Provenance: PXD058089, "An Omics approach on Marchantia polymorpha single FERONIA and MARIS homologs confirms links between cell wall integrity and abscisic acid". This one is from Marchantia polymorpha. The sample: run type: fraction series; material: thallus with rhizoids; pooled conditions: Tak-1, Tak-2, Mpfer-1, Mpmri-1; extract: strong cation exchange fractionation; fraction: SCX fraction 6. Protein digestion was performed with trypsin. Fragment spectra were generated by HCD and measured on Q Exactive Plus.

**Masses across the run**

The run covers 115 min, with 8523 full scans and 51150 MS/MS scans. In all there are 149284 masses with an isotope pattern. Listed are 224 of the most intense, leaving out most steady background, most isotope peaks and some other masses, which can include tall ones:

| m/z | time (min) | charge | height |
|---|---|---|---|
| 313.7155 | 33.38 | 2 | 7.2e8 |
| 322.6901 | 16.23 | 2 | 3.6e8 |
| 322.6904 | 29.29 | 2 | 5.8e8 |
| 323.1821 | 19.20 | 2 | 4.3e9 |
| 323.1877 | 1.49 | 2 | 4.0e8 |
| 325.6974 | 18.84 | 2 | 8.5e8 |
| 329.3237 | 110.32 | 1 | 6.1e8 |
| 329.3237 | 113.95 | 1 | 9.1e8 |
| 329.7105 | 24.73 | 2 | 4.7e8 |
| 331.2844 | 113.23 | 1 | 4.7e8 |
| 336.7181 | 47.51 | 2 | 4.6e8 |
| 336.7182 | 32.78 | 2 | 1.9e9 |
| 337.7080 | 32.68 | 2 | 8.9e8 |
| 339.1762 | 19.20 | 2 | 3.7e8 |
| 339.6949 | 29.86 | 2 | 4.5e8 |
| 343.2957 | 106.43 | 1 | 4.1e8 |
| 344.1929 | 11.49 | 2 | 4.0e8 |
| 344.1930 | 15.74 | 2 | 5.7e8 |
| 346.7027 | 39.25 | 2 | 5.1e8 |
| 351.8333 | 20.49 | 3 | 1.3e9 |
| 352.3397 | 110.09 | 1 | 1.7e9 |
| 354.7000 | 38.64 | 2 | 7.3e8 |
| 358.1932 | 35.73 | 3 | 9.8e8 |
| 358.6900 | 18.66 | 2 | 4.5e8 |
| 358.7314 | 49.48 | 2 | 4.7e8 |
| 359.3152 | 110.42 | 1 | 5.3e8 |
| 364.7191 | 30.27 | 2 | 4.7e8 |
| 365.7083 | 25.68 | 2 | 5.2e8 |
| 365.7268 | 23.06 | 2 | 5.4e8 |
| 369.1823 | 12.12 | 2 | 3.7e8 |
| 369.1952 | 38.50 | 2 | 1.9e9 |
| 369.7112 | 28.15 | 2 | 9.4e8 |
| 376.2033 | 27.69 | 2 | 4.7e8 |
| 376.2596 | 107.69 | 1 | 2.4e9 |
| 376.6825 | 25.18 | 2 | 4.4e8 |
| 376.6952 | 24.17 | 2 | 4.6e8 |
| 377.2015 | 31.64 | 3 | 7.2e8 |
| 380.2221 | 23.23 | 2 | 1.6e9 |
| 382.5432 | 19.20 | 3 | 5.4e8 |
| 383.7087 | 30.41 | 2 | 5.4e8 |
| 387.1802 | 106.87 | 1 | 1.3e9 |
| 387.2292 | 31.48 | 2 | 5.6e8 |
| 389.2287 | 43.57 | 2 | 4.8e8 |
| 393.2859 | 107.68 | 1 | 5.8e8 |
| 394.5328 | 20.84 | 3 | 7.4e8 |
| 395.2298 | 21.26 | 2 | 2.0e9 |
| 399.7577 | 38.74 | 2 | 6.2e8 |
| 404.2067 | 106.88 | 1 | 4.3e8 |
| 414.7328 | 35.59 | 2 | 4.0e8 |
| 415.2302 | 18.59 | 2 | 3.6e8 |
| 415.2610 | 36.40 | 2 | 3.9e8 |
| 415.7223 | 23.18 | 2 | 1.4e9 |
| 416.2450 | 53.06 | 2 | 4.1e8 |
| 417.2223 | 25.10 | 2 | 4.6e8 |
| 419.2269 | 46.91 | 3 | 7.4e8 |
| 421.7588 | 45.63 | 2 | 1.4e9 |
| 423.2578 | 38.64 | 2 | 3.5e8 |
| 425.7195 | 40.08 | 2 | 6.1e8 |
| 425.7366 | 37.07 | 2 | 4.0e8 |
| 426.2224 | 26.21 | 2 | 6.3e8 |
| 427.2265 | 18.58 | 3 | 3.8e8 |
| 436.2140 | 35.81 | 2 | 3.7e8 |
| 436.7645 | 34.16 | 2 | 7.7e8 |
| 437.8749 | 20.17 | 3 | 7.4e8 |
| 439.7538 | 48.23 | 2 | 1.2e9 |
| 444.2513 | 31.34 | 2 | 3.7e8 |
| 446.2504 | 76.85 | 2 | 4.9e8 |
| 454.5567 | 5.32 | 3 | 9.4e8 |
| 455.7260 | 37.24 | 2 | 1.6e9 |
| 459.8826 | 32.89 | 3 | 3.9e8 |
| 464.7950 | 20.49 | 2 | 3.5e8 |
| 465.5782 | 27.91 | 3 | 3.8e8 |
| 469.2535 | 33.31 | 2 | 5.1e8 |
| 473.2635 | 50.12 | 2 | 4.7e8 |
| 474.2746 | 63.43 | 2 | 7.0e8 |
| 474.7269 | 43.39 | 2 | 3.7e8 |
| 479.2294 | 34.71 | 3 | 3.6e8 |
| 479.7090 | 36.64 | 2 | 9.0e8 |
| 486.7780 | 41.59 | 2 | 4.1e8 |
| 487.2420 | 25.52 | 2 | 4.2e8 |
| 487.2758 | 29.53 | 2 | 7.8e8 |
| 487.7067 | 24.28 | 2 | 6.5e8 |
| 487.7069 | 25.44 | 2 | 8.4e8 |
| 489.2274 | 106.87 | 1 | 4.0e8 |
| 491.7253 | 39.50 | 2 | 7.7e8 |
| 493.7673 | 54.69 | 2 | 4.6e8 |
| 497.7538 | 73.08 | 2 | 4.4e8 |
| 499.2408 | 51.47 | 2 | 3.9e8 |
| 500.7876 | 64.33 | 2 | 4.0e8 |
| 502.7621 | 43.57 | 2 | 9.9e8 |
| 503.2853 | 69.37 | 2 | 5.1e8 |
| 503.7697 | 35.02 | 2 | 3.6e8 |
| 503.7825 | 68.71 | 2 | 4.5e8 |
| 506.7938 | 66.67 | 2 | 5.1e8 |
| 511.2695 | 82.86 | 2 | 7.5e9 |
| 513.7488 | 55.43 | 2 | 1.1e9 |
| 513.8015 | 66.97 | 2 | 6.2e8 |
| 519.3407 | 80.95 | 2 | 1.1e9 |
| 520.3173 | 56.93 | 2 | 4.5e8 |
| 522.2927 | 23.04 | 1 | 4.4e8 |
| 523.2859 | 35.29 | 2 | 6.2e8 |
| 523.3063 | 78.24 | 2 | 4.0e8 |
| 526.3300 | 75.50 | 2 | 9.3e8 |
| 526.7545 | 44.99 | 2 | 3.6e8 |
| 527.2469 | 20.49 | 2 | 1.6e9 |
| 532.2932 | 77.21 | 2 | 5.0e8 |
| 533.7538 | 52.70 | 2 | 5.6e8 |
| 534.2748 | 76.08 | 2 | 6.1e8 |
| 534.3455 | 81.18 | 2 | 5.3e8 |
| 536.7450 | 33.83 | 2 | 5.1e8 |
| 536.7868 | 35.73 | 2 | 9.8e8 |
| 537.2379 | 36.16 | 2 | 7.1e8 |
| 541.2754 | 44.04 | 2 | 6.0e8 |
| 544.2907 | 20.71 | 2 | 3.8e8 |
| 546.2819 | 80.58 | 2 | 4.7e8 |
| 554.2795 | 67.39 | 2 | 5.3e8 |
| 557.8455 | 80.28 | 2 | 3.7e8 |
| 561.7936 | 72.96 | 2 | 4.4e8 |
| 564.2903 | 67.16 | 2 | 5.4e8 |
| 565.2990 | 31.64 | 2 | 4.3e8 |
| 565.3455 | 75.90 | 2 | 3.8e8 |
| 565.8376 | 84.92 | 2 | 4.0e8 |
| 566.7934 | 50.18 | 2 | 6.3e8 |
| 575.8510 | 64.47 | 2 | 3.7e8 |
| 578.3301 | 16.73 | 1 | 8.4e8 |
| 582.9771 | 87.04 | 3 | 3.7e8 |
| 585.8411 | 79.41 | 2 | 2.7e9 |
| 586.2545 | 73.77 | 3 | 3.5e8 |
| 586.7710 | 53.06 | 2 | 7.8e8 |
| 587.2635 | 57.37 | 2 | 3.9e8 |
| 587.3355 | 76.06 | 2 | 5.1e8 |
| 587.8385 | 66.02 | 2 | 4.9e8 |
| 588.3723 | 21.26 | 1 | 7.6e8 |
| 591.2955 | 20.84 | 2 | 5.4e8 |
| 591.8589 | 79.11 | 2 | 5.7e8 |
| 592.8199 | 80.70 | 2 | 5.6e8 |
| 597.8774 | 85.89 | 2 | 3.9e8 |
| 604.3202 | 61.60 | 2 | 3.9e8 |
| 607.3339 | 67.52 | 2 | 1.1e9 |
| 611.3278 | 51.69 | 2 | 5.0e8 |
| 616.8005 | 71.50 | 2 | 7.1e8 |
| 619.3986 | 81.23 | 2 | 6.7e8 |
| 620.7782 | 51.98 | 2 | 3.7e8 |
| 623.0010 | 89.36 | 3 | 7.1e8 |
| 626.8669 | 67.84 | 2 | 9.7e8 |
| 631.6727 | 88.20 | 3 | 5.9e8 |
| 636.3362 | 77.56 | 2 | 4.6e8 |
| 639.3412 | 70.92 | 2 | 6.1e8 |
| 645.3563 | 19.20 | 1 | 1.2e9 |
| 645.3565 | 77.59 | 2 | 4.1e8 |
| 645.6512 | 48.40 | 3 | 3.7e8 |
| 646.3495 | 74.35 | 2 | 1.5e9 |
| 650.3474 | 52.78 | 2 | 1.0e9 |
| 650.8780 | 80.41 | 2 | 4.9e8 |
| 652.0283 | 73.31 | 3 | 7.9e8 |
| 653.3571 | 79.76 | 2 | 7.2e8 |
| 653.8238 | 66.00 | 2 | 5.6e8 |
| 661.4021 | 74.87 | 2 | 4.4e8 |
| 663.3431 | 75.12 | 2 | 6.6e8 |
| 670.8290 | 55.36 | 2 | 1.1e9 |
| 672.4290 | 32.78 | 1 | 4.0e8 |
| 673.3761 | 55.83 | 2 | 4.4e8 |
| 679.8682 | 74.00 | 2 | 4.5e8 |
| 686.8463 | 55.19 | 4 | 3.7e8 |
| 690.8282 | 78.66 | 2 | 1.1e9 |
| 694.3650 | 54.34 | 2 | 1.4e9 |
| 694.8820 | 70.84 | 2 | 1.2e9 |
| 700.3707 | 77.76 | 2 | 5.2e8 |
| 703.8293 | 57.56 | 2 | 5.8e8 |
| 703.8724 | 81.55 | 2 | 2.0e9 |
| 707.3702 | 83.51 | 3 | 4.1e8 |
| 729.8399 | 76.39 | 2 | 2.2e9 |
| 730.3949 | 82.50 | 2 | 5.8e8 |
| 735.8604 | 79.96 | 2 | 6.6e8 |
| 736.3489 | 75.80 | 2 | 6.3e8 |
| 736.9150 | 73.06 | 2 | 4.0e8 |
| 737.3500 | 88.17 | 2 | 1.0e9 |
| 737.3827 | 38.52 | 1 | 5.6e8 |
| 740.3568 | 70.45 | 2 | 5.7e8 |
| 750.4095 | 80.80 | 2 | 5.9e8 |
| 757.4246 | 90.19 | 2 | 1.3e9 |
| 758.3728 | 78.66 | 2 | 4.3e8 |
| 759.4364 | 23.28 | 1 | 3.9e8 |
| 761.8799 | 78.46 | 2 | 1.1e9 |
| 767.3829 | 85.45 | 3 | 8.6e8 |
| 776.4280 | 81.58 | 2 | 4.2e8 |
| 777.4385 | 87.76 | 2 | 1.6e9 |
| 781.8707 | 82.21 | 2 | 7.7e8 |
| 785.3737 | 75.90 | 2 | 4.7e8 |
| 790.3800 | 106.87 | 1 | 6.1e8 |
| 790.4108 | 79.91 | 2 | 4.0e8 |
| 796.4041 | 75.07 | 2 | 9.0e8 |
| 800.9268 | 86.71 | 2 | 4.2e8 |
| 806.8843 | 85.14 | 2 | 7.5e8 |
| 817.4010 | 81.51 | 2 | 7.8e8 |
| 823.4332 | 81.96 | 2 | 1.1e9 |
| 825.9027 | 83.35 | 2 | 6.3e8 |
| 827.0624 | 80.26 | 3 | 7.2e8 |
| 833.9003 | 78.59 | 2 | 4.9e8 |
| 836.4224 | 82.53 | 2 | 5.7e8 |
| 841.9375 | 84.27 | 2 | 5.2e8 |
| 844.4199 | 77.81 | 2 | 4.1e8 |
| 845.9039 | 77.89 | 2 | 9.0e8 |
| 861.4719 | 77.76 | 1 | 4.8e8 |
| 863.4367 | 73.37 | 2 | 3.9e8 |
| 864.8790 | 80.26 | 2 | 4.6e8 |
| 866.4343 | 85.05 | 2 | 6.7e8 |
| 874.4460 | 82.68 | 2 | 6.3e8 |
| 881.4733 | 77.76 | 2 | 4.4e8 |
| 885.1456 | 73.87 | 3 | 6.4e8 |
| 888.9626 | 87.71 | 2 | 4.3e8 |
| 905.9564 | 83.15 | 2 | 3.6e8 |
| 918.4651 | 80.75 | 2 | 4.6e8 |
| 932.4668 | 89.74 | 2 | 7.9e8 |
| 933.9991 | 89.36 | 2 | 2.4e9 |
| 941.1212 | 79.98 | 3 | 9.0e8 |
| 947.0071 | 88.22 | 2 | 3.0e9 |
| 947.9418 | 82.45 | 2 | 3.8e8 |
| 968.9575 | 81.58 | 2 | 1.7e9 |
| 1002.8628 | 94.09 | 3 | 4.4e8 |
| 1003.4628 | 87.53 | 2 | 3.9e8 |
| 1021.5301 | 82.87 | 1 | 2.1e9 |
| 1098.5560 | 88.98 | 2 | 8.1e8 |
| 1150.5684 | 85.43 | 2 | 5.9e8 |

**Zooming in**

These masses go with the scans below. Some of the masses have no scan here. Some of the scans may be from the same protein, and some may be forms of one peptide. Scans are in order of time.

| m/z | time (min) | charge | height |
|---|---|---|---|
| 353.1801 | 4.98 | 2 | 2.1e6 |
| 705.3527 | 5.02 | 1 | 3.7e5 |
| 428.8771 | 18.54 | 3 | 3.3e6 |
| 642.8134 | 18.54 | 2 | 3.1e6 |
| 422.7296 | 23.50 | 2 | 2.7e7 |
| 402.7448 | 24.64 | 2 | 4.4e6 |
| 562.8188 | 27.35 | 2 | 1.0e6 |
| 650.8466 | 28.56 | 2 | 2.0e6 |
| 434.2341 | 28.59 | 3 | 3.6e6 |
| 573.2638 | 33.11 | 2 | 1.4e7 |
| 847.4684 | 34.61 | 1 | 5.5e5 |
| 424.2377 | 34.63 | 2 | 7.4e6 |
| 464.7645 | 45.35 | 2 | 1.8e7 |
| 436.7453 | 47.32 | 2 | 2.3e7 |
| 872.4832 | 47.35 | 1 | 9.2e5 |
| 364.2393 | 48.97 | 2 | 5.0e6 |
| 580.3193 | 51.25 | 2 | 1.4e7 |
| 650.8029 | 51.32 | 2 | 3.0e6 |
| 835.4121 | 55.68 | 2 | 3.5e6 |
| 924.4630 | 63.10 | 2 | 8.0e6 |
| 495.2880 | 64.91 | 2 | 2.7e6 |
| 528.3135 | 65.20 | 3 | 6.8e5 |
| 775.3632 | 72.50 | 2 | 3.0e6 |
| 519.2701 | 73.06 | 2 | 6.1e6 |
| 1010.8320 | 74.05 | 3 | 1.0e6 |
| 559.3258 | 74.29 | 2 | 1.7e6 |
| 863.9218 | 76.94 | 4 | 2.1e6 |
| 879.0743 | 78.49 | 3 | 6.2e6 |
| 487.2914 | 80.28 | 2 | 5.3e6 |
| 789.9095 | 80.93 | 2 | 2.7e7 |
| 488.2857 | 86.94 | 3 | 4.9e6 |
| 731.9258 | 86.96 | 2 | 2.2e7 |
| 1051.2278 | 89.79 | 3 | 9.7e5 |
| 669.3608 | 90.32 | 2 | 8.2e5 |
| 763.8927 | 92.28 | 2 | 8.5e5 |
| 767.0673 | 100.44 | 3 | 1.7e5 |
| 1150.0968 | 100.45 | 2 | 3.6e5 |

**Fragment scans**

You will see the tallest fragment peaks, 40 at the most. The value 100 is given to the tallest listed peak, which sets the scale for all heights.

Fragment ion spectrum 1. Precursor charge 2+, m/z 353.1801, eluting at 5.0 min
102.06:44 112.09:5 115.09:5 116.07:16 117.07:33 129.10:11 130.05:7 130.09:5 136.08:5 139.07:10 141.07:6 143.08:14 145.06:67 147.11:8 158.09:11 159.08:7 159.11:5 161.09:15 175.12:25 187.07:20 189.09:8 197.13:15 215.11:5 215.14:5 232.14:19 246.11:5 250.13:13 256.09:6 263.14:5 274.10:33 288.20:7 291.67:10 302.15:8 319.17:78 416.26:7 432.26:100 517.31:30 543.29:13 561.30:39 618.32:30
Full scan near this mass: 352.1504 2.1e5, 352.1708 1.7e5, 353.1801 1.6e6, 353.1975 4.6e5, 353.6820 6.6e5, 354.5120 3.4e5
What each peak is: 175.12 = y1 +R; 232.14 = y2 +G; 319.17 = y3 +S; 432.26 = y4 +L; 561.30 = y5 +E; 618.32 = y6 +G; 145.06 = b2 +SG; 274.10 = b3 +E; 158.09 = y1-NH3; 215.11 = y2-NH3; 302.15 = y3-NH3; 543.29 = y5-H2O; 256.09 = b3-H2O; 117.07 = a2; 246.11 = a3; 159.08 = int(GE-CO); 187.07 = int(GE); 102.06 = imm E; 112.09 = imm R-NH3
Shortlist:
* SGELSGR - secure
Protein: Nucleoporin NSP1-like C-terminal domain-containing protein (AXG93_1052s1190, A0A176VWN8)

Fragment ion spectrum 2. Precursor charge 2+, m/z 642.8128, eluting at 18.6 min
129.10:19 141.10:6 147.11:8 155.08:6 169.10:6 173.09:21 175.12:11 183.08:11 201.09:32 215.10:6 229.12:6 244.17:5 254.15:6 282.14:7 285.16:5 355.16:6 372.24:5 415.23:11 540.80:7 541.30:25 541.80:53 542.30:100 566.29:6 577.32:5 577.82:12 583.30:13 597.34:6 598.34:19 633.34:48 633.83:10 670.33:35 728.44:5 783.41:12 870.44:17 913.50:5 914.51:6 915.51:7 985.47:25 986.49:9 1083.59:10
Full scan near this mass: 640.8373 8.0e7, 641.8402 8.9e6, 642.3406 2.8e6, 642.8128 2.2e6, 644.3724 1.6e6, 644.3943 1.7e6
What each peak is: 147.11 = y1 +K; 583.30 = y6; 670.33 = y7 +S; 783.41 = y8 +L; 870.44 = y9 +S; 985.47 = y10 +D; 201.09 = b2 +EA; 129.10 = y1-H2O; 183.08 = b2-H2O; 282.14 = b3-H2O; 173.09 = a2
Shortlist:
* EAVDSLSGNGHAK - secure
Protein: PH domain-containing protein (Mp_3g16960, A0AAF6B1M9)

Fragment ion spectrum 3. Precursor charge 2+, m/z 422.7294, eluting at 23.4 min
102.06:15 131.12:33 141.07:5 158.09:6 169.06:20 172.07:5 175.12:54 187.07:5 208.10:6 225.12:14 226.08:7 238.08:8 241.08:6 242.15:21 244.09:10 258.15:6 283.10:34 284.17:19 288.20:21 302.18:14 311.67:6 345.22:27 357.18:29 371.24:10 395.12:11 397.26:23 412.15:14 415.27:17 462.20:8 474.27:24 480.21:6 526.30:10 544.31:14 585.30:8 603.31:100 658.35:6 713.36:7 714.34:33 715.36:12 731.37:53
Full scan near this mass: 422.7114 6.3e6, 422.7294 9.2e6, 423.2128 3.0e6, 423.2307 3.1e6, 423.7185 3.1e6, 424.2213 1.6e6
What each peak is: 175.12 = y1 +R; 288.20 = y2 +L; 345.22 = y3 +G; 474.27 = y4 +E; 603.31 = y5 +E; 731.37 = y6 +Q; 242.15 = b2 +IQ; 158.09 = y1-NH3; 585.30 = y5-H2O; 713.36 = y6-H2O; 714.34 = y6-NH3; 357.18 = y6-H2O++; 225.12 = b2-NH3; 169.06 = int(EG-H2O); 187.07 = int(EG); 102.06 = imm E
Shortlist:
* IQEEGLR - favoured
* LQEEGLR - outside chance
The I/L forms fit the peaks equally well.
Protein: Eukaryotic translation initiation factor 3 subunit C (AXG93_1247s1120, A0A176WN22)

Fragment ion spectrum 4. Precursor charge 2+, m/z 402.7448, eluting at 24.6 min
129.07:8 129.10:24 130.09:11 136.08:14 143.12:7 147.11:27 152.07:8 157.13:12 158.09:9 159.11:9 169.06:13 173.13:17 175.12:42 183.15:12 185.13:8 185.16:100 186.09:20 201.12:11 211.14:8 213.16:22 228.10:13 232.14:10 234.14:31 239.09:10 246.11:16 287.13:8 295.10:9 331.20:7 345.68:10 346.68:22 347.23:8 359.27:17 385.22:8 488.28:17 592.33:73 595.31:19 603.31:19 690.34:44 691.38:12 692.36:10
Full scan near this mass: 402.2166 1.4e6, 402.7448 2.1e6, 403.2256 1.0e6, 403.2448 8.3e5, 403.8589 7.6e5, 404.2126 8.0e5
What each peak is: 147.11 = y1 +K; 234.14 = y2 +S; 347.23 = y3 +I; 592.33 = y6 +SSA; 213.16 = b2 +LV; 129.10 = y1-H2O; 130.09 = y1-NH3; 201.12 = y4-NH3++; 185.16 = a2; 228.10 = int(SSA-H2O); 246.11 = int(SSA)
Shortlist:
* LVSSAISK - favoured
* IVGSTLSK - outside chance
The fragments do not clearly separate these candidates.
Protein: EthD domain-containing protein (Mp_4g05500, A0AAF6B6N6), if the peptide is right

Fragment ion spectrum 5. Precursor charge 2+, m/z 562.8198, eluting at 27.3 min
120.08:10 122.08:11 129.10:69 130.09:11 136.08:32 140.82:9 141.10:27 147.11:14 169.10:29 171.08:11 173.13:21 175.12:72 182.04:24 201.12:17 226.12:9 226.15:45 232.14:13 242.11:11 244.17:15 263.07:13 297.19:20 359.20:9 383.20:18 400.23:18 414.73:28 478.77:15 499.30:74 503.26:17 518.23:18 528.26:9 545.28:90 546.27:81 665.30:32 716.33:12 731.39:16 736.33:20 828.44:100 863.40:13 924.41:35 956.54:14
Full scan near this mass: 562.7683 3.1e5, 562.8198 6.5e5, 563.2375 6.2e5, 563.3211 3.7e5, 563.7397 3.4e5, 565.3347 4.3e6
What each peak is: 147.11 = y1 +K; 731.39 = y7; 828.44 = y8 +P; 414.73 = y8++; 956.54 = y9 +K; 478.77 = y9++; 169.10 = b2 +AP; 297.19 = b3 +K; 129.10 = y1-H2O; 130.09 = y1-NH3; 141.10 = a2
Shortlist:
* APKPPSEITGK - probable
Protein: Nucleoporin NSP1-like C-terminal domain-containing protein (AXG93_1052s1190, A0A176VWN8)
Likely interfering peptide: VTSTAFGNDGR/2 at m/z 562.77, with 175.12 = y1; 201.12 = b2; 232.14 = y2; 518.23 = y5; 665.30 = y6; 736.33 = y7; 924.41 = y9

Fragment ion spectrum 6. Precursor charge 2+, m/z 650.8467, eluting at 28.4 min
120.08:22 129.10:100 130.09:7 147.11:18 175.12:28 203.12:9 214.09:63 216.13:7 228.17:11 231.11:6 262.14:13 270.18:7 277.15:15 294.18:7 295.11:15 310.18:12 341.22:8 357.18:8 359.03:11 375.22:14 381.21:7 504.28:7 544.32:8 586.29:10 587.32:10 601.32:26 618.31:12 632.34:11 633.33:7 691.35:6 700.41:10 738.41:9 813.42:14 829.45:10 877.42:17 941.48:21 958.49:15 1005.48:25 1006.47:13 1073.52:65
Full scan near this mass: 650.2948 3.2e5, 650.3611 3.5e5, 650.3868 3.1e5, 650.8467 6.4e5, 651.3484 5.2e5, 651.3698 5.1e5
What each peak is: 175.12 = y1 +R; 587.32 = y5; 700.41 = y6 +L; 829.45 = y7 +E; 958.49 = y8 +E; 1073.52 = y9 +D; 601.32 = y10++ +K; 228.17 = b2 +VK; 357.18 = int(ELN)
Shortlist:
* VKDEELNQVAR - secure
Protein: PH domain-containing protein (Mp_3g16960, A0AAF6B1M9)

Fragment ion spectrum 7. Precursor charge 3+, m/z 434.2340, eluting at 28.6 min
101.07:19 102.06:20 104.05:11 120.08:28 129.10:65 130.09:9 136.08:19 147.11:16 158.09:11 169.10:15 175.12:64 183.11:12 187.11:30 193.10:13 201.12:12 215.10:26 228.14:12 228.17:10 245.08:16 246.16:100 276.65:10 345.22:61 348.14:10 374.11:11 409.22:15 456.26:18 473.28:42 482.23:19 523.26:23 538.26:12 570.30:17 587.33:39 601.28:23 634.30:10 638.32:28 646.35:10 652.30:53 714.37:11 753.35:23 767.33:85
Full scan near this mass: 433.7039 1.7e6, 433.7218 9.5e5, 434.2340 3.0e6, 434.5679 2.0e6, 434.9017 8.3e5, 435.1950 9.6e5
Same neutral mass as scan 6, in a different charge state and at about the same time. The peaks in common include scan 6's b2, y1 and y5.
What each peak is: 175.12 = y1 +R; 246.16 = y2 +A; 345.22 = y3 +V; 473.28 = y4 +Q; 587.33 = y5 +N; 228.17 = b2 +VK; 601.28 = b5 +DEE; 714.37 = b6 +L; 158.09 = y1-NH3; 456.26 = y4-NH3; 570.30 = y5-NH3; 101.07 = imm Q; 102.06 = imm E
Shortlist:
* VKDEELNQVAR - secure
Protein: PH domain-containing protein (Mp_3g16960, A0AAF6B1M9)

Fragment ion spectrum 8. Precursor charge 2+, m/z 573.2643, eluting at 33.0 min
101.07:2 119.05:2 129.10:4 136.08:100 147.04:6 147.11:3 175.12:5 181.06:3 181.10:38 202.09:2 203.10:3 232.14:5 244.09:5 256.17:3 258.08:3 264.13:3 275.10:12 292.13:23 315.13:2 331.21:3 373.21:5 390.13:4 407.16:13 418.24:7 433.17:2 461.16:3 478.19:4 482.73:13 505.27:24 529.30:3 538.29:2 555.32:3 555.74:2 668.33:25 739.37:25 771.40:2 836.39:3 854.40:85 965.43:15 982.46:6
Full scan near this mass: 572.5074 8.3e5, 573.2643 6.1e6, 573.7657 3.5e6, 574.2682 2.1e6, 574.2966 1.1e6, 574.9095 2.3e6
What each peak is: 175.12 = y1 +R; 232.14 = y2 +G; 331.21 = y3 +V; 418.24 = y4 +S; 505.27 = y5 +S; 668.33 = y6 +Y; 739.37 = y7 +A; 854.40 = y8 +D; 982.46 = y9 +Q; 292.13 = b2 +YQ; 407.16 = b3 +D; 478.19 = b4 +A; 836.39 = y8-H2O; 965.43 = y9-NH3; 482.73 = y9-H2O++; 275.10 = b2-NH3; 390.13 = b3-NH3; 461.16 = b4-NH3; 264.13 = a2; 244.09 = int(QD); 315.13 = int(QDA); 101.07 = imm Q; 136.08 = imm Y
Shortlist:
* YQDAYSSVGR - secure
Protein: Eukaryotic translation initiation factor 3 subunit C (AXG93_1247s1120, A0A176WN22)

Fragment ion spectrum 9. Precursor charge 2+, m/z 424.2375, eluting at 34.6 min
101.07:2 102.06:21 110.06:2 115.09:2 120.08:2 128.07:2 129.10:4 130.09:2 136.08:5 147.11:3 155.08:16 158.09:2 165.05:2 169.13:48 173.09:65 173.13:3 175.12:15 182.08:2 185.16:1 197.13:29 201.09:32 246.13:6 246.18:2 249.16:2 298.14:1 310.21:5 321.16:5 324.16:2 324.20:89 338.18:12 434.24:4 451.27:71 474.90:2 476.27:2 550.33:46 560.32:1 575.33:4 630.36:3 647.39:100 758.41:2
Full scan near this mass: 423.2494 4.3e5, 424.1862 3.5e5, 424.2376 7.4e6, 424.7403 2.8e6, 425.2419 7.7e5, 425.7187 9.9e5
What each peak is: 175.12 = y1 +R; 338.18 = y2 +Y; 451.27 = y3 +I; 550.33 = y4 +V; 647.39 = y5 +P; 324.20 = y5++; 201.09 = b2 +AE; 298.14 = b3 +P; 158.09 = y1-NH3; 321.16 = y2-NH3; 434.24 = y3-NH3; 630.36 = y5-NH3; 758.41 = y6-H2O; 173.09 = a2; 169.13 = int(PV-CO); 197.13 = int(PV); 310.21 = int(PVI); 102.06 = imm E; 136.08 = imm Y
Shortlist:
* AEPVIYR - secure
Protein: Thioredoxin domain-containing protein (AXG93_3105s1050, A0A176WJ45)

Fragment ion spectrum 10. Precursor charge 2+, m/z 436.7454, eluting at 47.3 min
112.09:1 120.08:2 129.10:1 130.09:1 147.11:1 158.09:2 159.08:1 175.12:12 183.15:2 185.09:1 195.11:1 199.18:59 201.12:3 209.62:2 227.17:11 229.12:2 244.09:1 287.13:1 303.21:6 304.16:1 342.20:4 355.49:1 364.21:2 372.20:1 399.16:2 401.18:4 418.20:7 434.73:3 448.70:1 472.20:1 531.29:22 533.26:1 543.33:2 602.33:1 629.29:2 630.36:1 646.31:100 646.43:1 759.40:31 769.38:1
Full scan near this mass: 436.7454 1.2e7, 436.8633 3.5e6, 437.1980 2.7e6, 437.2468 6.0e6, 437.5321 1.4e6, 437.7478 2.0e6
What each peak is: 175.12 = y1 +R; 304.16 = y2 +E; 418.20 = y3 +N; 531.29 = y4 +I; 646.31 = y5 +D; 759.40 = y6 +L; 227.17 = b2 +LL; 342.20 = b3 +D; 158.09 = y1-NH3; 287.13 = y2-NH3; 401.18 = y3-NH3; 629.29 = y5-NH3; 199.18 = a2; 201.12 = int(LD-CO); 229.12 = int(LD); 244.09 = int(NE); 472.20 = int(DINE); 112.09 = imm R-NH3
Shortlist:
* LLDINER - secure
Protein: Eukaryotic translation initiation factor 3 subunit C (AXG93_1247s1120, A0A176WN22)

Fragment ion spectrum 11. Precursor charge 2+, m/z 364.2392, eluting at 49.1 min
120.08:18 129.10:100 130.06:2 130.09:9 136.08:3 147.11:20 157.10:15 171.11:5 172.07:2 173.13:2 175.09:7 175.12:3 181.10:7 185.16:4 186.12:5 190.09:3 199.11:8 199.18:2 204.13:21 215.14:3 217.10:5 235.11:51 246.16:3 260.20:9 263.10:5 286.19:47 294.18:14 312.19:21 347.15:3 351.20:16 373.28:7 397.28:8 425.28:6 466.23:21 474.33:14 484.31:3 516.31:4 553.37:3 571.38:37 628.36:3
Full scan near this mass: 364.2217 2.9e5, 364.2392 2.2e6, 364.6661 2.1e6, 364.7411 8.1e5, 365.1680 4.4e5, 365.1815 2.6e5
What each peak is: 147.11 = y1 +K; 260.20 = y2 +I; 373.28 = y3 +L; 474.33 = y4 +T; 571.38 = y5 +P; 286.19 = y5++; 157.10 = b2 +GV; 130.09 = y1-NH3; 553.37 = y5-H2O; 129.10 = a2; 171.11 = int(PT-CO); 181.10 = int(PT-H2O); 199.11 = int(PT); 215.14 = int(TL); 294.18 = int(PTL-H2O); 312.19 = int(PTL); 425.28 = int(PTLI)
Shortlist:
* GVPTLIK - probable
Protein: Thioredoxin domain-containing protein (AXG93_3105s1050, A0A176WJ45)

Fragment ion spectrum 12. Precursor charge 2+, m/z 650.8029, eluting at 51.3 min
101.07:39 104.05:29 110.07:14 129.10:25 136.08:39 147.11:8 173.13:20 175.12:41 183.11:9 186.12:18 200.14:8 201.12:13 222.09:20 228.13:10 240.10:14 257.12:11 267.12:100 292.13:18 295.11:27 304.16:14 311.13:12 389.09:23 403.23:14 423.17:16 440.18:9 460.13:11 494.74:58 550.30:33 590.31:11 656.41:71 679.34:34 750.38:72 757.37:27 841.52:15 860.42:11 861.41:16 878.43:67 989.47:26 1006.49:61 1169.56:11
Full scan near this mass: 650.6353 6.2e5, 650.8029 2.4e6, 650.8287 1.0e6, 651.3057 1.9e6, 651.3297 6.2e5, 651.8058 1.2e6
What each peak is: 175.12 = y1 +R; 304.16 = y2 +E; 403.23 = y3 +V; 550.30 = y4 +F; 679.34 = y5 +E; 750.38 = y6 +A; 878.43 = y7 +Q; 1006.49 = y8 +Q; 1169.56 = y9 +Y; 295.11 = b2 +MY; 423.17 = b3 +Q; 860.42 = y7-H2O; 861.41 = y7-NH3; 989.47 = y8-NH3; 494.74 = y8-H2O++; 267.12 = a2; 257.12 = int(QQ); 292.13 = int(YQ); 101.07 = imm Q; 104.05 = imm M; 136.08 = imm Y
Shortlist:
* MYQQAEFVER - secure
Protein: Nucleoporin NSP1-like C-terminal domain-containing protein (AXG93_1052s1190, A0A176VWN8)

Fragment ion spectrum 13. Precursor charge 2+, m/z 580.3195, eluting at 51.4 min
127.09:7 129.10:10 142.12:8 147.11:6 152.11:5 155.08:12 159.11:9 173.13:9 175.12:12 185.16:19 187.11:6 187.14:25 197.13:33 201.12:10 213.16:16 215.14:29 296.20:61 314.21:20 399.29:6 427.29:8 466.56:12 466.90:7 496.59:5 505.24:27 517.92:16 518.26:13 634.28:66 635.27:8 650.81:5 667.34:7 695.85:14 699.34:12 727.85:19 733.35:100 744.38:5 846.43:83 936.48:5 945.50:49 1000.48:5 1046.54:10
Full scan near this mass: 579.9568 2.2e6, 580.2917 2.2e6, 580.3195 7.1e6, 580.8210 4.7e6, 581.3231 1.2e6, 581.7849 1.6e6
What each peak is: 175.12 = y1 +R; 505.24 = y4 +SNE; 634.28 = y5 +E; 733.35 = y6 +V; 846.43 = y7 +L; 945.50 = y8 +V; 1046.54 = y9 +T; 215.14 = b2 +LT; 314.21 = b3 +V; 427.29 = b4 +L; 197.13 = b2-H2O; 296.20 = b3-H2O; 187.14 = a2; 399.29 = a4; 173.13 = int(TV-CO); 185.16 = int(VL-CO); 201.12 = int(TV); 213.16 = int(VL)
Shortlist:
* LTVLVESNER - secure
Protein: Eukaryotic translation initiation factor 3 subunit C (AXG93_1247s1120, A0A176WN22)

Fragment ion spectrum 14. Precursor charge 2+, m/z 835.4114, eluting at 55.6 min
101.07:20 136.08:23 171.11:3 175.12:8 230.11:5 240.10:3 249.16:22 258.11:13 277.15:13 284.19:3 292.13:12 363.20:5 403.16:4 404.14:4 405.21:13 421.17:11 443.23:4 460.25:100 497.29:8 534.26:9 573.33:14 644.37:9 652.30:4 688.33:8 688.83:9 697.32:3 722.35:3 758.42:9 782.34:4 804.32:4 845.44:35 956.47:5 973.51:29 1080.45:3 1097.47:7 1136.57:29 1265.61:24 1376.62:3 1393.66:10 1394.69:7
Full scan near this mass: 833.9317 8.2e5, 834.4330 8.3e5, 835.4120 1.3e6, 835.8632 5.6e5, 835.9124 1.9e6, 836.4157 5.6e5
What each peak is: 175.12 = y1 +R; 363.20 = y3 +ST; 460.25 = y4 +P; 573.33 = y5 +L; 644.37 = y6 +A; 758.42 = y7 +N; 845.44 = y8 +S; 973.51 = y9 +Q; 1136.57 = y10 +Y; 1265.61 = y11 +E; 1393.66 = y12 +Q; 277.15 = b2 +LY; 405.21 = b3 +Q; 534.26 = b4 +E; 697.32 = b5 +Y; 443.23 = y4-NH3; 956.47 = y9-NH3; 688.33 = y12-H2O++; 1080.45 = b9-NH3; 249.16 = a2; 230.11 = int(QE-CO); 240.10 = int(QE-H2O); 258.11 = int(QE); 292.13 = int(YQ); 403.16 = int(YQE-H2O); 421.17 = int(YQE); 101.07 = imm Q; 136.08 = imm Y; 688.83 = y12-H2O++ iso1
Shortlist:
* LYQEYQSNALPSTR - secure
Protein: Nuclear/nucleolar GTPase 2 (AXG93_4343s1040, A0A176VU66)

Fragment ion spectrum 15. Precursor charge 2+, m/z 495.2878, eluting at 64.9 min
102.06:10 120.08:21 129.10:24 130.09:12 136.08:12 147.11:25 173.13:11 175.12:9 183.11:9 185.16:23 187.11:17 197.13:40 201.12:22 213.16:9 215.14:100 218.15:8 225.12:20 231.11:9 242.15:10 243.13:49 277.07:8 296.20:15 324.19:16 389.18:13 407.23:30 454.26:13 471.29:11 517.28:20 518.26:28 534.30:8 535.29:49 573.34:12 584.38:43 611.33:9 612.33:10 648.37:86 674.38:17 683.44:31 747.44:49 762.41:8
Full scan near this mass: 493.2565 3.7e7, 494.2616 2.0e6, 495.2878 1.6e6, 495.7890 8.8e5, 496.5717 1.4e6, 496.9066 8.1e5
What each peak is: 147.11 = y1 +K; 407.23 = y3 +M[Oxidation]L; 535.29 = y4 +Q; 648.37 = y5 +L; 747.44 = y6 +V; 243.13 = b2 +EL; 129.10 = y1-H2O; 130.09 = y1-NH3; 471.29 = y4-CH4SO; 517.28 = y4-H2O; 518.26 = y4-NH3; 584.38 = y5-CH4SO; 683.44 = y6-CH4SO; 225.12 = b2-H2O; 324.19 = b3-H2O; 102.06 = a1; 215.14 = a2; 185.16 = int(LV-CO); 213.16 = int(LV); 242.15 = int(LQ); 389.18 = int(LQM[Oxidation])
Shortlist:
* ELVLQM[Oxidation]LK - secure
Protein: Eukaryotic translation initiation factor 3 subunit C (AXG93_1247s1120, A0A176WN22)

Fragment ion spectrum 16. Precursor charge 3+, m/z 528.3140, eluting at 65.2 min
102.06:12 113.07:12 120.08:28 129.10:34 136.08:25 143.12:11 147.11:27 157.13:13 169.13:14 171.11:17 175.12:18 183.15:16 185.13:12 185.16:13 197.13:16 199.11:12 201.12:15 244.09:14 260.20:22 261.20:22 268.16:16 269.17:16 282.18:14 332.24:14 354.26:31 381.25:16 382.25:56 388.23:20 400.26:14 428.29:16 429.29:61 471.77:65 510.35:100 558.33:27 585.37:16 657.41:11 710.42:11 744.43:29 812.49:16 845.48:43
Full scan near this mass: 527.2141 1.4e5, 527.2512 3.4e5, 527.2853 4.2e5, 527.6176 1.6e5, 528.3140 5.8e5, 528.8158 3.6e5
What each peak is: none made
Shortlist: unassigned

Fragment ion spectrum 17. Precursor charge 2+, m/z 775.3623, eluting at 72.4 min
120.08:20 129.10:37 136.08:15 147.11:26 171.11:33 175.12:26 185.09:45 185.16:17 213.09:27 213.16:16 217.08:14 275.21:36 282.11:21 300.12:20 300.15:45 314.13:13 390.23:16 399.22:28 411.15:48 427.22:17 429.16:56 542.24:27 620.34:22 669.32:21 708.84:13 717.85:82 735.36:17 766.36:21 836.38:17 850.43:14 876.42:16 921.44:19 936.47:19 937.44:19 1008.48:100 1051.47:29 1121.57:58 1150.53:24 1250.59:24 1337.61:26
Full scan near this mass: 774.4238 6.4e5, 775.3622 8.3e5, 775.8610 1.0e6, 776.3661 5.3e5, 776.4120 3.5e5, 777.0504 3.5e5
What each peak is: 147.11 = y1 +K; 275.21 = y2 +K; 390.23 = y3 +D; 620.34 = y5 +MV; 735.36 = y6 +D; 921.44 = y7 +W; 1008.48 = y8 +S; 1121.57 = y9 +I; 1250.59 = y10 +E; 669.32 = y11++ +S; 717.85 = y12++ +P; 213.09 = b2 +DP; 300.12 = b3 +S; 429.16 = b4 +E; 542.24 = b5 +I; 129.10 = y1-H2O; 708.84 = y12-H2O++; 282.11 = b3-H2O; 411.15 = b4-H2O; 185.09 = a2; 766.36 = precursor-H2O++; 217.08 = int(SE); 314.13 = int(PSE); 427.22 = int(PSEI)
Shortlist:
* DPSEISWDMVDKK - secure
Protein: Eukaryotic translation initiation factor 3 subunit C (AXG93_1247s1120, A0A176WN22)

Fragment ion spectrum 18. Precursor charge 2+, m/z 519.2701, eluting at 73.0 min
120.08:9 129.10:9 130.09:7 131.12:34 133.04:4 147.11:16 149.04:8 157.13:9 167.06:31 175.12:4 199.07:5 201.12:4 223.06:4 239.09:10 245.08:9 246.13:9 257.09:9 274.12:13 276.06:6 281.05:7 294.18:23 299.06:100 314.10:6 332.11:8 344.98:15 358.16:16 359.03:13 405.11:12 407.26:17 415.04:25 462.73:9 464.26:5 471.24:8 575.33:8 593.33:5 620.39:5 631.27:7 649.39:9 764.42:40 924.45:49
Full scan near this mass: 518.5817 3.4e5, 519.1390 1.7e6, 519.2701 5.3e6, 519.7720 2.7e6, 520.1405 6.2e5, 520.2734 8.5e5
What each peak is: 147.11 = y1 +K; 294.18 = y2 +F; 407.26 = y3 +L; 649.39 = y5 +EI; 764.42 = y6 +D; 924.45 = y7 +C[Carbamidomethyl]; 462.73 = y7++; 274.12 = b2 +LC[Carbamidomethyl]; 631.27 = b5 +DEI; 129.10 = y1-H2O; 130.09 = y1-NH3; 246.13 = a2; 358.16 = int(DEI); 405.11 = int(C[Carbamidomethyl]DE); 471.24 = int(DEIL); 120.08 = imm F; 133.04 = imm C(cam)
Shortlist:
* LC[Carbamidomethyl]DEILFK - secure
Protein: SnoaL-like domain-containing protein (Mp_3g08110, A0AAF6AYK9)

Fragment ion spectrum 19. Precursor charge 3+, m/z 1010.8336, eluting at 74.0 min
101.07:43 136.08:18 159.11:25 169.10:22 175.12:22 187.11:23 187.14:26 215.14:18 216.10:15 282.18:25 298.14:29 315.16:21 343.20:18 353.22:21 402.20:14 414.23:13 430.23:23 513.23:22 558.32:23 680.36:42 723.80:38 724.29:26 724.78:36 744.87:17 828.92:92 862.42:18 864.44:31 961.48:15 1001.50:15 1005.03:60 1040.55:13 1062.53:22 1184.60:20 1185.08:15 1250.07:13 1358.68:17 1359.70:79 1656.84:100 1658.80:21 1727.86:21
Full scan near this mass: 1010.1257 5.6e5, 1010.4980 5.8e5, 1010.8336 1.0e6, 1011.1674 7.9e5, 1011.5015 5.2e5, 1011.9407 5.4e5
What each peak is: 175.12 = y1 +R; 862.42 = y7; 961.48 = y8 +V; 1062.53 = y9 +T; 1359.70 = y12 +PTV; 680.36 = y12++; 744.87 = y13++ +E; 1656.84 = y15 +PA; 828.92 = y15++; 1727.86 = y16 +A; 864.44 = y16++; 1005.03 = y19++ +PAL; 1040.55 = y20++ +A; 1184.60 = y24++; 187.11 = b2 +SV; 315.16 = b3 +Q; 402.20 = b4 +S; 169.10 = b2-H2O; 298.14 = b3-NH3; 513.23 = b5-H2O; 159.11 = a2; 216.10 = int(QS); 282.18 = int(PAL); 353.22 = int(APAL); 101.07 = imm Q
Shortlist:
* SVQSEMGGSSAPALAPAEPTVTVETEEAKR with an M+1 precursor - probable
Protein: Nuclear/nucleolar GTPase 2 (AXG93_4343s1040, A0A176VU66)

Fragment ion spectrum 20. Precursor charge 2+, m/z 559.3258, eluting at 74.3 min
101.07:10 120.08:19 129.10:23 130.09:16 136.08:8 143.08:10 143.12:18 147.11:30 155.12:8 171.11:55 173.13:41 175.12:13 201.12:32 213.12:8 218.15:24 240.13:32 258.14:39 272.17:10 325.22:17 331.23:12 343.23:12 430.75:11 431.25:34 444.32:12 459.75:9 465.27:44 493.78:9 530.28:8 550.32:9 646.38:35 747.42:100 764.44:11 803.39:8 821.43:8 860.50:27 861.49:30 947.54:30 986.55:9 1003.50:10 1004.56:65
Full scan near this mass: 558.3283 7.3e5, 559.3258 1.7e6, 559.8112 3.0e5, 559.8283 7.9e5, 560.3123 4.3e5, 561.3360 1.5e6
What each peak is: 175.12 = y1 +R; 747.42 = y6; 860.50 = y7 +L; 430.75 = y7++; 947.54 = y8 +S; 1004.56 = y9 +G; 171.11 = b2 +IG; 258.14 = b3 +S; 465.27 = y8-H2O++; 986.55 = y9-H2O; 493.78 = y9-H2O++; 240.13 = b3-H2O; 143.12 = a2; 550.32 = precursor-H2O++; 173.13 = int(SL-CO); 201.12 = int(SL)
Shortlist:
* IGSLLRVM[Oxidation]GR - outside chance
Protein: CST complex subunit STN1 (AXG93_2190s1270, A0A176WGQ7), if the peptide is right

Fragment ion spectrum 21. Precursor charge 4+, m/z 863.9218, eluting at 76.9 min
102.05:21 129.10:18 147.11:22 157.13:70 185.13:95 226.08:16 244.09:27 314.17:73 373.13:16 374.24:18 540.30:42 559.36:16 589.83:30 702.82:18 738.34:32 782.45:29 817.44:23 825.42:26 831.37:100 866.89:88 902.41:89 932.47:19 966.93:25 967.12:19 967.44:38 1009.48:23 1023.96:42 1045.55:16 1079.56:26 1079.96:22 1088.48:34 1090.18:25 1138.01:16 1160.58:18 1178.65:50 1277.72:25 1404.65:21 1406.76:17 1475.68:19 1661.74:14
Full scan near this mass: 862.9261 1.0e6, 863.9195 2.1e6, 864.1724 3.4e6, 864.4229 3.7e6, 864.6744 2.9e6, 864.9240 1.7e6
What each peak is: 147.11 = y1 +K; 374.24 = y3 +NI; 559.36 = y5 +GK; 817.44 = y7 +EE; 932.47 = y8 +D; 1045.55 = y9 +L; 1160.58 = y10 +D; 1404.65 = y12 +DE; 702.82 = y12++; 1475.68 = y13 +A; 738.34 = y13++; 1661.74 = y15 +GE; 831.37 = y15++; 866.89 = y16++ +A; 902.41 = y17++ +A; 966.93 = y18++ +E; 1023.96 = y19++ +N; 1088.48 = y20++ +E; 1138.01 = y21++ +V; 1009.48 = y28+++; 1090.18 = y30+++ +EI; 185.13 = b2 +LA; 314.17 = b3 +E; 782.45 = b7; 540.30 = b10++ +PEA; 1178.65 = b11 +V; 589.83 = b11++; 1277.72 = b12 +V; 1406.76 = b13 +E; 825.42 = b15++ +NE; 129.10 = y1-H2O; 1079.96 = y20-NH3++; 157.13 = a2; 226.08 = int(EN-H2O); 244.09 = int(EN); 373.13 = int(ENE); 102.05 = imm E
Shortlist:
* LAEIQARPEAVVENEAAGEADEDLDEEGKNIK - secure
Protein: Eukaryotic translation initiation factor 3 subunit C (AXG93_1247s1120, A0A176WN22)

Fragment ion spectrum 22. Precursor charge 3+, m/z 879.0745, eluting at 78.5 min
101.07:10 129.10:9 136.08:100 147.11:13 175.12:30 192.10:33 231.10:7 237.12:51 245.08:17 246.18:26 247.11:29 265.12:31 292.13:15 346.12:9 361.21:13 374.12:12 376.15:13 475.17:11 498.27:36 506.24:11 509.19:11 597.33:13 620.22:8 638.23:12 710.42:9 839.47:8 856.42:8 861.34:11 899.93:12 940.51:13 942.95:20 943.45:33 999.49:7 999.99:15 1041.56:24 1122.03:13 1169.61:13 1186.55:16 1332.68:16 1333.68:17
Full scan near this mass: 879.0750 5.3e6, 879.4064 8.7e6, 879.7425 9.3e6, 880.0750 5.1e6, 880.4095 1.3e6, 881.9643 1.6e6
What each peak is: 147.11 = y1 +K; 246.18 = y2 +V; 361.21 = y3 +D; 498.27 = y4 +H; 597.33 = y5 +V; 710.42 = y6 +L; 940.51 = y8 +TE; 1041.56 = y9 +T; 1169.61 = y10 +Q; 1332.68 = y11 +Y; 942.95 = y16++; 999.49 = y17++ +I; 265.12 = b2 +YT; 509.19 = b4 +ED; 638.23 = b5 +E; 129.10 = y1-H2O; 247.11 = b2-H2O; 376.15 = b3-H2O; 620.22 = b5-H2O; 237.12 = a2; 231.10 = int(TE); 245.08 = int(ED); 292.13 = int(YQ); 346.12 = int(TED); 374.12 = int(EDE); 475.17 = int(TEDE); 101.07 = imm Q; 136.08 = imm Y; 943.45 = y16++ iso1; 999.99 = y17++ iso1; 1333.68 = y11 iso1
Shortlist:
* YTEDEISSSYQYQTTELVHDVK - secure
Protein: inositol-3-phosphate synthase (Mp_4g22450, A0AAF6BCM7)

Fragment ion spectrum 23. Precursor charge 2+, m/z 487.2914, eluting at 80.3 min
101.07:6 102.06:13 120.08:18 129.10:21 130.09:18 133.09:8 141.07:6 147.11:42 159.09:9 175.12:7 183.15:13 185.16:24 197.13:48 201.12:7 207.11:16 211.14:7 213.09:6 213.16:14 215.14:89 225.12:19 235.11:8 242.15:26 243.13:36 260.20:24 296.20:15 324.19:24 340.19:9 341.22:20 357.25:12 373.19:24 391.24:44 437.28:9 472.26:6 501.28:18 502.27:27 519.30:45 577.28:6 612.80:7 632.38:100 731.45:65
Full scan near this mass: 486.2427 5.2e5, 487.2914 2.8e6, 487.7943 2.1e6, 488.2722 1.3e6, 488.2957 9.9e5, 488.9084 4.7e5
Relative to scan 15, the neutral mass is about 15.99 Da lighter. Shared peaks include that scan's b2 and y1. Shifted by that mass: that scan's y3 to 391.24, y4 to 519.30, y5 to 632.38, y6 to 731.45.
What each peak is: 147.11 = y1 +K; 260.20 = y2 +L; 391.24 = y3 +M; 519.30 = y4 +Q; 632.38 = y5 +L; 731.45 = y6 +V; 243.13 = b2 +EL; 129.10 = y1-H2O; 130.09 = y1-NH3; 501.28 = y4-H2O; 502.27 = y4-NH3; 225.12 = b2-H2O; 324.19 = b3-H2O; 437.28 = b4-H2O; 102.06 = a1; 215.14 = a2; 185.16 = int(LV-CO); 213.16 = int(LV); 242.15 = int(LQ); 341.22 = int(VLQ); 373.19 = int(LQM); 472.26 = int(VLQM); 101.07 = imm Q
Shortlist:
* ELVLQMLK - secure
Protein: Eukaryotic translation initiation factor 3 subunit C (AXG93_1247s1120, A0A176WN22)

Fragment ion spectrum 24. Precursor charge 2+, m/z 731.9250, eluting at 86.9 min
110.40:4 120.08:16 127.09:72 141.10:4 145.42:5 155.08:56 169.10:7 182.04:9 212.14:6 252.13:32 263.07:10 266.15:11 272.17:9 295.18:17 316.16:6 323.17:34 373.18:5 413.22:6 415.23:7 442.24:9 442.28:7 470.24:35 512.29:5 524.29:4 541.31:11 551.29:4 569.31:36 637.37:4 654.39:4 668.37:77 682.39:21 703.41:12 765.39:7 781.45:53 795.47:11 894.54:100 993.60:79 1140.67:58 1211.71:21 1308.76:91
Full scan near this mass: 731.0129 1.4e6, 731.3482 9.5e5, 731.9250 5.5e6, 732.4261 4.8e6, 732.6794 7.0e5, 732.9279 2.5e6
What each peak is: 272.17 = y2 +PR; 442.28 = y4 +AV; 668.37 = y6 +PE; 781.45 = y7 +I; 894.54 = y8 +I; 993.60 = y9 +V; 1140.67 = y10 +F; 1211.71 = y11 +A; 1308.76 = y12 +P; 703.41 = y13++ +P; 155.08 = b2 +GP; 252.13 = b3 +P; 323.17 = b4 +A; 470.24 = b5 +F; 569.31 = b6 +V; 682.39 = b7 +I; 795.47 = b8 +I; 551.29 = b6-H2O; 127.09 = a2; 295.18 = a4; 442.24 = a5; 541.31 = a6; 654.39 = a7; 141.10 = int(PA-CO); 169.10 = int(PA); 266.15 = int(PPA); 316.16 = int(PAF); 413.22 = int(PPAF); 415.23 = int(PAFV); 512.29 = int(PPAFV); 120.08 = imm F
Shortlist:
* GPPAFVIIPEAVPR - secure
Protein: Eukaryotic translation initiation factor 3 subunit C (AXG93_1247s1120, A0A176WN22)

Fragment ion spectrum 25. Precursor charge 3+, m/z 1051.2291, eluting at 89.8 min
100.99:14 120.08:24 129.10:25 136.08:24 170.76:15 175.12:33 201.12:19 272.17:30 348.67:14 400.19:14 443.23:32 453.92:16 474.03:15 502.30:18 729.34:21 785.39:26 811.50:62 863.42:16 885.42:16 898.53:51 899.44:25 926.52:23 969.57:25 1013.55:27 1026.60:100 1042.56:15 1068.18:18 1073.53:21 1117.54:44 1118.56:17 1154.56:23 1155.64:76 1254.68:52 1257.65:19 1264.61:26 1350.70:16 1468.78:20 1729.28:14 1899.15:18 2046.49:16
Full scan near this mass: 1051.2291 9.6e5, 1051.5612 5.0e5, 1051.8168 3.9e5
What each peak is: 175.12 = y1 +R; 811.50 = y7; 898.53 = y8 +S; 969.57 = y9 +A; 1026.60 = y10 +G; 1155.64 = y11 +E; 1254.68 = y12 +V; 1468.78 = y14 +DV; 926.52 = b8; 785.39 = b15++; 899.44 = b17++ +LD; 1118.56 = b22-NH3++
Shortlist:
* LKDTIQNINATQGGDLDVVEGASPLDLVVR with an M+1 precursor - probable
Protein: Nucleoporin NSP1-like C-terminal domain-containing protein (AXG93_1052s1190, A0A176VWN8)

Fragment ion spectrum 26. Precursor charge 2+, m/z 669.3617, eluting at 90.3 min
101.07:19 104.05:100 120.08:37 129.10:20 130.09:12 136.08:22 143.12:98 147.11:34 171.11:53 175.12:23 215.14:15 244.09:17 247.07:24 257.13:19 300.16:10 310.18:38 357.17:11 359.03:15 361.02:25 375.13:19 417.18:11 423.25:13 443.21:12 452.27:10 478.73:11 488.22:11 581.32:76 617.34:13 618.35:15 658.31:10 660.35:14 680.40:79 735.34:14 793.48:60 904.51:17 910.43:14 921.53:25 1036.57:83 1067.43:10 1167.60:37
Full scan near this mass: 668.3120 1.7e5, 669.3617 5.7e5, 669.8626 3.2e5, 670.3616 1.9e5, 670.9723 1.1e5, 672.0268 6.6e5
What each peak is: 147.11 = y1 +K; 310.18 = y2 +Y; 423.25 = y3 +I; 581.32 = y5 +GT; 680.40 = y6 +V; 793.48 = y7 +L; 921.53 = y8 +Q; 1036.57 = y9 +D; 1167.60 = y10 +M; 171.11 = b2 +GL; 417.18 = b4 +MD; 658.31 = b6 +QL; 129.10 = y1-H2O; 130.09 = y1-NH3; 904.51 = y8-NH3; 452.27 = y8-H2O++; 143.12 = a2; 660.35 = precursor-H2O++; 215.14 = int(TI); 244.09 = int(DQ); 247.07 = int(MD); 357.17 = int(DQL); 375.13 = int(MDQ); 488.22 = int(LMDQ); 101.07 = imm Q; 104.05 = imm M; 136.08 = imm Y
Shortlist:
* GLMDQLVGTIYK - secure
Protein: Eukaryotic translation initiation factor 3 subunit C (AXG93_1247s1120, A0A176WN22)

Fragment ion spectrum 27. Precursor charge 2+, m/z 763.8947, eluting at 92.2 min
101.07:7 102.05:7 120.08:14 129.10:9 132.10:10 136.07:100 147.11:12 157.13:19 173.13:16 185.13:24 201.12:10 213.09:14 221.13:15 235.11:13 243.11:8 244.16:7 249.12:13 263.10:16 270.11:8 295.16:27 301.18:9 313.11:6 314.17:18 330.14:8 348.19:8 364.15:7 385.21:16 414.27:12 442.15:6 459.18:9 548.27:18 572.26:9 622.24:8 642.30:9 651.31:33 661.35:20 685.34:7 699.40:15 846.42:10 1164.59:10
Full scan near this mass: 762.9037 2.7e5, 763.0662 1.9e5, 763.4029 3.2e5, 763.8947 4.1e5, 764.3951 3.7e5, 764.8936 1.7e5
What each peak is: 132.10 = y1 +L; 295.16 = y2 +Y; 185.13 = b2 +AL; 314.17 = b3 +E; 385.21 = b4 +A; 548.27 = b5 +Y; 661.35 = b6 +L; 157.13 = a2; 173.13 = int(LS-CO); 201.12 = int(LS); 235.11 = int(AY); 243.11 = int(NQ); 330.14 = int(SNQ); 348.19 = int(AYL); 364.15 = int(EAY); 459.18 = int(SNQE); 101.07 = imm Q; 102.05 = imm E; 136.07 = imm Y
Shortlist:
* ALEAYLLSNQEYL - probable
Protein: Bet v I/Major latex protein domain-containing protein (AXG93_93s1360, A0A176WS92)

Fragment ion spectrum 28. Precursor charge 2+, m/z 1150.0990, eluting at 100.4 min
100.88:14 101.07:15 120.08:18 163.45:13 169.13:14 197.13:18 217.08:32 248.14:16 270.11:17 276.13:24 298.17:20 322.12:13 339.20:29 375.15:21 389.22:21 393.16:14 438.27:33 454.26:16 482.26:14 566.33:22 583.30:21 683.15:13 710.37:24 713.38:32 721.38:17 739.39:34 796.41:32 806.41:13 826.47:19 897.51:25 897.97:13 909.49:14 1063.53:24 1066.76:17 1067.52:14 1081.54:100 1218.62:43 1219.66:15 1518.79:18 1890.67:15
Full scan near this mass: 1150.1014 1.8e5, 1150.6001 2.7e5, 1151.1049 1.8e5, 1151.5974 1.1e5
What each peak is: 322.12 = y3 +SES; 393.16 = y4 +A; 1218.62 = y11; 482.26 = b5; 583.30 = b6 +T; 739.39 = b8 +GV; 1081.54 = b11 +ENV; 1518.79 = b15; 217.08 = y2-H2O; 375.15 = y4-H2O; 721.38 = b8-H2O; 1063.53 = b11-H2O; 454.26 = a5; 169.13 = int(PV-CO); 197.13 = int(PV); 248.14 = int(QF-CO); 276.13 = int(QF); 298.17 = int(PVT); 339.20 = int(PQL); 389.22 = int(QFI); 438.27 = int(VPQL); 566.33 = int(PQLVQ); 101.07 = imm Q; 120.08 = imm F
Shortlist:
* GDLPVTGVENVPQLVQFIASES - probable
Protein: SnoaL-like domain-containing protein (Mp_3g08110, A0AAF6AYK9)

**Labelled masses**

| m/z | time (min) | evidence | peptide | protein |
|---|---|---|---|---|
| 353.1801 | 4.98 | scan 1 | SGELSGR | Nucleoporin NSP1-like C-terminal domain-containing protein (A0A176VWN8) |
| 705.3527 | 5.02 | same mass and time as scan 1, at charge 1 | SGELSGR | Nucleoporin NSP1-like C-terminal domain-containing protein (A0A176VWN8) |
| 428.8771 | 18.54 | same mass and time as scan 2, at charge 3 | EAVDSLSGNGHAK | PH domain-containing protein (A0AAF6B1M9) |
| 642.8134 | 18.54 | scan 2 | EAVDSLSGNGHAK | PH domain-containing protein (A0AAF6B1M9) |
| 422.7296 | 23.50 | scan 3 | IQEEGLR (I or L uncertain) | Eukaryotic translation initiation factor 3 subunit C (A0A176WN22) |
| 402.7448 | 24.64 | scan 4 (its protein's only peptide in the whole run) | LVSSAISK (uncertain) | EthD domain-containing protein (A0AAF6B6N6), if the peptide is right (rests on one peptide) |
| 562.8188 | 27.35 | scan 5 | APKPPSEITGK | Nucleoporin NSP1-like C-terminal domain-containing protein (A0A176VWN8) |
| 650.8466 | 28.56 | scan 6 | VKDEELNQVAR | PH domain-containing protein (A0AAF6B1M9) |
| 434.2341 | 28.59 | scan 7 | VKDEELNQVAR | PH domain-containing protein (A0AAF6B1M9) |
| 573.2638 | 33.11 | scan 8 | YQDAYSSVGR | Eukaryotic translation initiation factor 3 subunit C (A0A176WN22) |
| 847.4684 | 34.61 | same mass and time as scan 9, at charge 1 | AEPVIYR | Thioredoxin domain-containing protein (A0A176WJ45) |
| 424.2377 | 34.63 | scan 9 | AEPVIYR | Thioredoxin domain-containing protein (A0A176WJ45) |
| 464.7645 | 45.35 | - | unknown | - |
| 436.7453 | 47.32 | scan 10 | LLDINER | Eukaryotic translation initiation factor 3 subunit C (A0A176WN22) |
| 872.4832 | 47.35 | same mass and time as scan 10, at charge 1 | LLDINER | Eukaryotic translation initiation factor 3 subunit C (A0A176WN22) |
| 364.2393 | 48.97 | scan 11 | GVPTLIK | Thioredoxin domain-containing protein (A0A176WJ45) |
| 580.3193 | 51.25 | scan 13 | LTVLVESNER | Eukaryotic translation initiation factor 3 subunit C (A0A176WN22) |
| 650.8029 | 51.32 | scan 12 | MYQQAEFVER | Nucleoporin NSP1-like C-terminal domain-containing protein (A0A176VWN8) |
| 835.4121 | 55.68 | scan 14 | LYQEYQSNALPSTR | Nuclear/nucleolar GTPase 2 (A0A176VU66) |
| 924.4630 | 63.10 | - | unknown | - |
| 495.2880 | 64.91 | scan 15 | ELVLQM[Oxidation]LK | Eukaryotic translation initiation factor 3 subunit C (A0A176WN22) |
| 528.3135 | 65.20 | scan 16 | unknown | - |
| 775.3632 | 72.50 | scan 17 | DPSEISWDMVDKK | Eukaryotic translation initiation factor 3 subunit C (A0A176WN22) |
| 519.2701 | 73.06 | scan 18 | LC[Carbamidomethyl]DEILFK | SnoaL-like domain-containing protein (A0AAF6AYK9) |
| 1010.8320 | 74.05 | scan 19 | SVQSEMGGSSAPALAPAEPTVTVETEEAKR with an M+1 precursor | Nuclear/nucleolar GTPase 2 (A0A176VU66) |
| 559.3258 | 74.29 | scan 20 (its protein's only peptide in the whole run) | IGSLLRVM[Oxidation]GR (only a guess) | CST complex subunit STN1 (A0A176WGQ7), if the peptide is right (rests on one peptide) |
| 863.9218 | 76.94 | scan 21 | LAEIQARPEAVVENEAAGEADEDLDEEGKNIK | Eukaryotic translation initiation factor 3 subunit C (A0A176WN22) |
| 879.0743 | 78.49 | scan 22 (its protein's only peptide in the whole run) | YTEDEISSSYQYQTTELVHDVK | inositol-3-phosphate synthase (A0AAF6BCM7) (rests on one peptide) |
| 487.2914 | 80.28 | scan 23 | ELVLQMLK | Eukaryotic translation initiation factor 3 subunit C (A0A176WN22) |
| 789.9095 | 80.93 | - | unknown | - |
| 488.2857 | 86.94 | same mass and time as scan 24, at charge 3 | GPPAFVIIPEAVPR | Eukaryotic translation initiation factor 3 subunit C (A0A176WN22) |
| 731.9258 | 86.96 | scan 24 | GPPAFVIIPEAVPR | Eukaryotic translation initiation factor 3 subunit C (A0A176WN22) |
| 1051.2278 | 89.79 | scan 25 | LKDTIQNINATQGGDLDVVEGASPLDLVVR with an M+1 precursor | Nucleoporin NSP1-like C-terminal domain-containing protein (A0A176VWN8) |
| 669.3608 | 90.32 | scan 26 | GLMDQLVGTIYK | Eukaryotic translation initiation factor 3 subunit C (A0A176WN22) |
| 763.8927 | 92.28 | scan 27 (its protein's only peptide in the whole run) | ALEAYLLSNQEYL | Bet v I/Major latex protein domain-containing protein (A0A176WS92) (rests on one peptide) |
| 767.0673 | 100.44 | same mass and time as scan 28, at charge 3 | GDLPVTGVENVPQLVQFIASES | SnoaL-like domain-containing protein (A0AAF6AYK9) |
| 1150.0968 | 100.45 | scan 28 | GDLPVTGVENVPQLVQFIASES | SnoaL-like domain-containing protein (A0AAF6AYK9) |

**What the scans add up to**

- Scans 1, 5, 12 and 25: 4 peptides of Nucleoporin NSP1-like C-terminal domain-containing protein (AXG93_1052s1190, A0A176VWN8). These scans cover residues 549-559, 665-674, 683-712 and 728-734 of its 757 residues.
- Scans 2, 6 and 7: 2 peptides of PH domain-containing protein (Mp_3g16960, A0AAF6B1M9). These scans cover residues 148-160 and 215-225 of its 571 residues.
- Scans 3, 8, 10, 13, 15, 17, 21, 23, 24 and 26: 9 peptides of Eukaryotic translation initiation factor 3 subunit C (AXG93_1247s1120, A0A176WN22). These scans cover residues 244-256, 448-479, 486-499, 509-520, 679-685, 731-738, 741-747, 821-830 and 938-947 of its 981 residues.
- Scans 9 and 11: 2 peptides of Thioredoxin domain-containing protein (AXG93_3105s1050, A0A176WJ45). These scans cover residues 177-183 and 222-228 of its 254 residues.
- Scans 14 and 19: 2 peptides of Nuclear/nucleolar GTPase 2 (AXG93_4343s1040, A0A176VU66). These scans cover residues 55-68 and 578-607 of its 643 residues.
- Scans 18 and 28: 2 peptides of SnoaL-like domain-containing protein (Mp_3g08110, A0AAF6AYK9). These scans cover residues 94-101 and 159-180 of its 180 residues.